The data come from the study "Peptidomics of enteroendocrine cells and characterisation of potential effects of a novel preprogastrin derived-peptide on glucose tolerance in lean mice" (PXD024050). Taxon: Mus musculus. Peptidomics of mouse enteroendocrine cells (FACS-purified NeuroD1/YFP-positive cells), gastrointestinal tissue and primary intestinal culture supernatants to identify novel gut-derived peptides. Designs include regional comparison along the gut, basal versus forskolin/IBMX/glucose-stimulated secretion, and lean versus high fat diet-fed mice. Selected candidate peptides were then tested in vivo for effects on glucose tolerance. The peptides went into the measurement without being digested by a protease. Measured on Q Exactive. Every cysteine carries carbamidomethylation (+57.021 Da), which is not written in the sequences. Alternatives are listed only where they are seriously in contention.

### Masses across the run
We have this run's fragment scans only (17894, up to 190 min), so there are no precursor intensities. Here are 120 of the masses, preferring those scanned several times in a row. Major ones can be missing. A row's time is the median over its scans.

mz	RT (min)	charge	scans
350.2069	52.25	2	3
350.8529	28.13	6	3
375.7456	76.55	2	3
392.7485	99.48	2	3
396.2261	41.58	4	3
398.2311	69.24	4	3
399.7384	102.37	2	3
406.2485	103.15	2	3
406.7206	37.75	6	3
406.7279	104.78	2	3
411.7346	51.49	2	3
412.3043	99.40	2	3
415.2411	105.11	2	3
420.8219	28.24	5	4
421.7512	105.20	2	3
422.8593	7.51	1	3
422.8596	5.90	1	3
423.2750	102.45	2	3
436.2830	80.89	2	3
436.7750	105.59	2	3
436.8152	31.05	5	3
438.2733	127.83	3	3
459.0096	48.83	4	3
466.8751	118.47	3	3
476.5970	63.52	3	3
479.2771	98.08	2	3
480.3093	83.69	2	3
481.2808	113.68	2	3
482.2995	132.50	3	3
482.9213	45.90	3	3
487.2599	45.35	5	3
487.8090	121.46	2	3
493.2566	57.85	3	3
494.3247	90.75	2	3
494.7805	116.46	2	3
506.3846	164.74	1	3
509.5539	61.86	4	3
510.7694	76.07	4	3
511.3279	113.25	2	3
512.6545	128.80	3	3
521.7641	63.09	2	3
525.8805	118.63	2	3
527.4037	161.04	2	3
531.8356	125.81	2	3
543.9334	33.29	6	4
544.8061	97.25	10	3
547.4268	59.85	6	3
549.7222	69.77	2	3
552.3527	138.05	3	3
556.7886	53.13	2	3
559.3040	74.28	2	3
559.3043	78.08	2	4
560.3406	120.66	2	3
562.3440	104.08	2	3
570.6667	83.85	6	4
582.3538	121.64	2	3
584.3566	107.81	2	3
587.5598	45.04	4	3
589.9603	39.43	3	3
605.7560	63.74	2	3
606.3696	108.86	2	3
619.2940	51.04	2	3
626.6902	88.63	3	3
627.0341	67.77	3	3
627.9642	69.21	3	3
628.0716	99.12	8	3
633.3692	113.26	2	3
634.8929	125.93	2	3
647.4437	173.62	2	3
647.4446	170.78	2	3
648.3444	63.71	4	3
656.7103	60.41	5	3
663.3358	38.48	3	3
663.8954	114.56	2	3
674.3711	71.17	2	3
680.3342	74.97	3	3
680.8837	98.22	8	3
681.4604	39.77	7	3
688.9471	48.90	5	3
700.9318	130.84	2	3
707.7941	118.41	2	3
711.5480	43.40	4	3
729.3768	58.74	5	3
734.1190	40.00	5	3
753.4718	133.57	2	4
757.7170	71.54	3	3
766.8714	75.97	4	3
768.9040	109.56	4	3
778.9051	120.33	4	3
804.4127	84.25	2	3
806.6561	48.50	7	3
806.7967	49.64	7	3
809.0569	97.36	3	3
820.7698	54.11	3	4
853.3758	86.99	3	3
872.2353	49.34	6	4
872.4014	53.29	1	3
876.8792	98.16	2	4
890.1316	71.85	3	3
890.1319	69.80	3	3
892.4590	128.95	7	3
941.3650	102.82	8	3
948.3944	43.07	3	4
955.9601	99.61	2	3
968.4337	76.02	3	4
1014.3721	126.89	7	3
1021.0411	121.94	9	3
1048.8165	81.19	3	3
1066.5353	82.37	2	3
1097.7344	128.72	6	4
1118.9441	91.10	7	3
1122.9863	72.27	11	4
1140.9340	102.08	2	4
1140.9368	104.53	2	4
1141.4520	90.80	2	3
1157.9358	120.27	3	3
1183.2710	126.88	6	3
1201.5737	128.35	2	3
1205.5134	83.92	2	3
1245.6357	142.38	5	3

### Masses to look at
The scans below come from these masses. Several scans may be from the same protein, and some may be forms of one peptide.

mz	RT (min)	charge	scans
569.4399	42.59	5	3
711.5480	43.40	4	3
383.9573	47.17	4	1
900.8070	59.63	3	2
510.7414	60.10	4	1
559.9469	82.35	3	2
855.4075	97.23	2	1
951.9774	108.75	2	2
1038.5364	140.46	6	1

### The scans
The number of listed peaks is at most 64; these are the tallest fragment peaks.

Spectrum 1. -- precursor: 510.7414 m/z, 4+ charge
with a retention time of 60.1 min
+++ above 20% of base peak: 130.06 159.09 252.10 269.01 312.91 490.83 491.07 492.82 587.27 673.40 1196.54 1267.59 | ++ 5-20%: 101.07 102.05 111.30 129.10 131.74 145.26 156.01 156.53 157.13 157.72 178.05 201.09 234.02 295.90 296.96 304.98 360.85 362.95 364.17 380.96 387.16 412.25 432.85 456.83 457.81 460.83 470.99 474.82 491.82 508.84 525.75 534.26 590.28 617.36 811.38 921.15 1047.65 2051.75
Proposed peptide: DDRVTWAEQQYEKERS
Confidence in the match: highly likely
Source protein: Neuroendocrine convertase 1 (Pcsk1, P63239)
Peak identities: 159.09 imm W | 1267.59 y10 | 587.27 b5 | 1196.54 y9 | 811.38 y6 | 525.75 y8-NH3²⁺ | 387.16 b3 | 534.26 y8²⁺ | 101.07 imm Q | 102.05 imm E | 590.28 y9-NH3²⁺

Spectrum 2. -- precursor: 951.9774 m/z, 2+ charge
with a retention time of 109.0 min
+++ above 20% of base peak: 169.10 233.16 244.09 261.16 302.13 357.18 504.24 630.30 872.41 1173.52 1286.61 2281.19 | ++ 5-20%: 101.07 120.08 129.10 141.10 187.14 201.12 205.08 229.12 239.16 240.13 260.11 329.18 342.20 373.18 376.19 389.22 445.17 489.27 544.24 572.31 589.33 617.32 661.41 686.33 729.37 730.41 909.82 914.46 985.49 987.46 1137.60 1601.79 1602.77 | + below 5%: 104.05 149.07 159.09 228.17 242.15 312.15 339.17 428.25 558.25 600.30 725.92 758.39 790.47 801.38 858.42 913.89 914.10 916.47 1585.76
Proposed peptide: FLQDILWEEVKEAPAD
Confidence in the match: almost certain
Source protein: Appetite-regulating hormone (Ghrl, Q9EQX0)
Peak identities: 302.13 y3 | 504.24 b4 | 169.10 internal AP | 233.16 a2 | 357.18 internal LQD | 244.09 internal QD | 630.30 y6 | 1173.52 y10 | 261.16 b2 | 1286.61 y11 | 101.07 imm Q | 987.46 y9 | 141.10 internal AP-CO | 120.08 imm F | 617.32 b5 | 1601.79 b13 | 373.18 y4 | 730.41 b6 | 389.22 b3 | 589.33 a5 | 329.18 internal KEA | 445.17 internal WEE | 729.37 y7 | 240.13 internal APA | 342.20 internal DIL | 544.24 internal WEEV | 229.12 internal DI | 201.12 internal DI-CO | 205.08 y2 | 558.25 internal LWEE | 600.30 b5-NH3 | 159.09 imm W | 858.42 y8 | 242.15 internal LQ | 428.25 internal VKEA | 228.17 internal VK | 916.47 b7

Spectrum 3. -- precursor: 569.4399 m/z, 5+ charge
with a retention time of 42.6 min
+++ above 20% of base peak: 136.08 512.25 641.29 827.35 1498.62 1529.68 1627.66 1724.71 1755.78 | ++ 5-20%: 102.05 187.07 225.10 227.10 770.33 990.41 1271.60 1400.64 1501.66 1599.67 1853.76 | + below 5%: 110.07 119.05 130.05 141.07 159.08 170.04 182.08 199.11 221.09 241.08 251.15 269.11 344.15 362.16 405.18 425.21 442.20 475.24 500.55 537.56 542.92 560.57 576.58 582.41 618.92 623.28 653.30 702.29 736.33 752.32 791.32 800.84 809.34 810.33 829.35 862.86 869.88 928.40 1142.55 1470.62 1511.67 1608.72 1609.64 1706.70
Proposed peptide: EEALCSTQACPEGWSLWSEWGVCT
Confidence in the match: about even
Source protein: Semaphorin-5B (Sema5b, Q60519), if the peptide is right
Peak identities: 1853.76 y15 | 990.41 b9 | 1706.70 b15 | 425.21 b4-H2O | 241.08 b2-H2O | 791.32 b7

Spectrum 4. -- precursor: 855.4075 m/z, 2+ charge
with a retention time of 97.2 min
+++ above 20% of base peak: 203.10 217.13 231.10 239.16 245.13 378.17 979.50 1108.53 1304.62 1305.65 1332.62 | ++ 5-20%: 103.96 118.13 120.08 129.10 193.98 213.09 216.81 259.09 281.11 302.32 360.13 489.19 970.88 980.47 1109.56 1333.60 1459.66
Proposed peptide: TEEELEIRFNAPFD
Confidence in the match: almost certain
Source protein: Appetite-regulating hormone (Ghrl, Q9EQX0)
Peak identities: 378.17 y3 | 245.13 internal PF | 217.13 internal PF-CO | 231.10 b2 | 1332.62 b11 | 203.10 a2 | 979.50 y8 | 1108.53 y9 | 120.08 imm F | 281.11 y2 | 259.09 internal EE | 489.19 b4 | 360.13 b3 | 213.09 b2-H2O

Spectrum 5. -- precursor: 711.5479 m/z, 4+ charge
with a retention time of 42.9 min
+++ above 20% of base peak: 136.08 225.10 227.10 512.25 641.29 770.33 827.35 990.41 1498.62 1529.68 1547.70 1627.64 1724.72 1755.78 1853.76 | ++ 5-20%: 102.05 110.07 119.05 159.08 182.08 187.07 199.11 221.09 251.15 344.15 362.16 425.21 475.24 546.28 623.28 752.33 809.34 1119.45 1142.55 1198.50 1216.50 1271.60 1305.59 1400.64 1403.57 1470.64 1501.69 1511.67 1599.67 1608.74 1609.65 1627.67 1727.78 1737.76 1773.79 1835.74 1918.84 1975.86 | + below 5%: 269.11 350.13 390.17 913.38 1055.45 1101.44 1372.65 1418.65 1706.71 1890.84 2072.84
Proposed peptide: EEALCSTQACPEGWSLWSEWGVCT
Confidence in the match: about even
Runners-up: SEGSAVYYCARWGGYYFDYWGQGT [less likely]
Source protein: Semaphorin-5B (Sema5b, Q60519), if the peptide is right
Peak identities (top candidate): 1853.76 y15 | 990.41 b9 | 1835.74 y15-H2O | 1706.71 b15

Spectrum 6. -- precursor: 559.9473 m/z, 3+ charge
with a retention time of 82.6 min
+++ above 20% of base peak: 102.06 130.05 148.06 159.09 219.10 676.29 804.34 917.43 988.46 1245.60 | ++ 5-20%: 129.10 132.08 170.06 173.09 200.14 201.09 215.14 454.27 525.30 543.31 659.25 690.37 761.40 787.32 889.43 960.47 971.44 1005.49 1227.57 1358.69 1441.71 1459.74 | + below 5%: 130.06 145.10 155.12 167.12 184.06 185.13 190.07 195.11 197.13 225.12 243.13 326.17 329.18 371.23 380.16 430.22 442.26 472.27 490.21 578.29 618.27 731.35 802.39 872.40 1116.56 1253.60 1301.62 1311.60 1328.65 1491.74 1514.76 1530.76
Proposed peptide: WSRMDQLAKELTAE
Confidence in the match: almost certain
Source protein: Chromogranin-A (Chga, P26339)
Peak identities: 148.06 y1 | 988.46 b8 | 804.34 b6 | 676.29 b5 | 219.10 y2 | 130.05 y1-H2O | 159.09 imm W | 1245.60 b10 | 102.06 imm E | 917.43 b7 | 787.32 b6-NH3 | 1227.57 b10-H2O | 1358.69 b11 | 1441.71 b12-H2O | 960.47 a8 | 761.40 y7 | 215.14 internal LT | 690.37 y6 | 971.44 b8-NH3 | 201.09 y2-H2O | 1459.74 b12 | 173.09 internal TA | 200.14 internal AK | 659.25 b5-NH3 | 197.13 internal LT-H2O | 1530.76 b13 | 1116.56 b9 | 430.22 b3 | 442.26 internal LAKE | 329.18 internal AKE | 145.10 internal TA-CO | 185.13 internal LA | 472.27 internal KELT | 243.13 internal EL | 490.21 internal SRMD | 1491.74 y13 | 225.12 internal EL-H2O | 371.23 internal KEL

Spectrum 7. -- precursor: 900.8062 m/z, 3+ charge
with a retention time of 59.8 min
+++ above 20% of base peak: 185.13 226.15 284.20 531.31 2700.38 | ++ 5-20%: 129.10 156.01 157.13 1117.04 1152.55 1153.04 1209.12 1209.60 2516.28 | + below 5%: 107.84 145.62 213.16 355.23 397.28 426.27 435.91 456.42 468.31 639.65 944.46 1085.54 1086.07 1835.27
Proposed peptide: LAVLAERPDLVERVM[+15.9949]VTRSLCAEG
Confidence in the match: about even
Runners-up: LVAALYGCCHQRISQRKDQQRL [less likely]
Source protein: Calpain-15 (Capn15, Q9JLG8), if the peptide is right
Peak identities (top candidate): 185.13 b2 | 284.20 b3 | 157.13 a2 | 1117.04 y19²⁺ | 1152.55 y20²⁺ | 2516.28 y22 | 1209.12 y21²⁺ | 468.31 b5 | 397.28 b4 | 355.23 internal AVLA

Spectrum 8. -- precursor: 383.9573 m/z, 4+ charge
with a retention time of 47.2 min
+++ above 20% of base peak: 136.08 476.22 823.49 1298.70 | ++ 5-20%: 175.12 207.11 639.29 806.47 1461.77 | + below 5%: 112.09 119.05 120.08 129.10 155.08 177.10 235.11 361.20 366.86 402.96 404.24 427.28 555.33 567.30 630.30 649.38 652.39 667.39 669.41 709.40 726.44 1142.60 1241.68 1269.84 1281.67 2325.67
Proposed peptide: AYGFRDPGPQLRR
Confidence in the match: almost certain
Source protein: Chromogranin-A (Chga, P26339)
Peak identities: 823.49 y7 | 136.08 imm Y | 1298.70 y11 | 476.22 internal GFRD | 207.11 a2 | 806.47 y7-NH3 | 175.12 y1 | 1461.77 y12 | 726.44 y6 | 669.41 y5 | 652.39 y5-NH3 | 120.08 imm F | 709.40 y6-NH3 | 1281.67 y11-NH3 | 649.38 internal PGPQLR | 555.33 y4-NH3 | 1241.68 y10 | 112.09 imm R-NH3 | 427.28 y3-NH3 | 235.11 b2 | 361.20 internal GFR | 155.08 internal PG

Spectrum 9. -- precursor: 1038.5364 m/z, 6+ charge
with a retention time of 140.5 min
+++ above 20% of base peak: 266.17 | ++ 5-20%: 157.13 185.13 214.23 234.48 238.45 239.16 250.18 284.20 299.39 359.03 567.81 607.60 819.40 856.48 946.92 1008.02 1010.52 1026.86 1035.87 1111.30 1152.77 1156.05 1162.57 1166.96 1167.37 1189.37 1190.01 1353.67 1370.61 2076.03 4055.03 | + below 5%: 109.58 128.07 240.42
Proposed peptide: not identified

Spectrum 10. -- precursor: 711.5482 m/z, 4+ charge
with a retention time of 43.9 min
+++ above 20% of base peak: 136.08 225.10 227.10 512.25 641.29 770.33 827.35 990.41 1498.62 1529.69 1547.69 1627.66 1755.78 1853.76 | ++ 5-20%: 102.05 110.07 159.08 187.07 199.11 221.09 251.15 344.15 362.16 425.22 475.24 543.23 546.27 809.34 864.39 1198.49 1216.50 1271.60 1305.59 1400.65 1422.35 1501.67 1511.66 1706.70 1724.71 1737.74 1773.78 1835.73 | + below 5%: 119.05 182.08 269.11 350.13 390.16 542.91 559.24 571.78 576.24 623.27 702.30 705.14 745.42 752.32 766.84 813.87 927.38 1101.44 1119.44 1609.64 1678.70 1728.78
Proposed peptide: EEALCSTQACPEGWSLWSEWGVCT
Confidence in the match: less likely
Source protein: Semaphorin-5B (Sema5b, Q60519), if the peptide is right
Peak identities: 1853.76 y15 | 990.41 b9 | 102.05 a1 | 1835.73 y15-H2O | 1706.70 b15

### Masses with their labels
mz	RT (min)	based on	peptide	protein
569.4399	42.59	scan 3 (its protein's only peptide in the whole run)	EEALCSTQACPEGWSLWSEWGVCT (uncertain)	Sema5b, if the peptide is right (rests on one peptide)
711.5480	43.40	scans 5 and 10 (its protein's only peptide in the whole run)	EEALCSTQACPEGWSLWSEWGVCT (only a guess)	Sema5b, if the peptide is right (rests on one peptide)
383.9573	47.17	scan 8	AYGFRDPGPQLRR	Chga
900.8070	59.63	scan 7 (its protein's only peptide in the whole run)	LAVLAERPDLVERVM[+15.9949]VTRSLCAEG (uncertain)	Capn15, if the peptide is right (rests on one peptide)
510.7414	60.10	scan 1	DDRVTWAEQQYEKERS	Pcsk1
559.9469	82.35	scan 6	WSRMDQLAKELTAE	Chga
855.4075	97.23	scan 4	TEEELEIRFNAPFD	Ghrl
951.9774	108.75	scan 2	FLQDILWEEVKEAPAD	Ghrl
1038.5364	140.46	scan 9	unlabelled	-

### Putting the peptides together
- Scans 2 and 4: 2 peptides of Appetite-regulating hormone (Ghrl, Q9EQX0). These scans cover residues 68-81 and 101-116 of its 117 residues.
- Scans 6 and 8: 2 peptides of Chromogranin-A (Chga, P26339). These scans cover residues 358-371 and 392-404 of its 463 residues.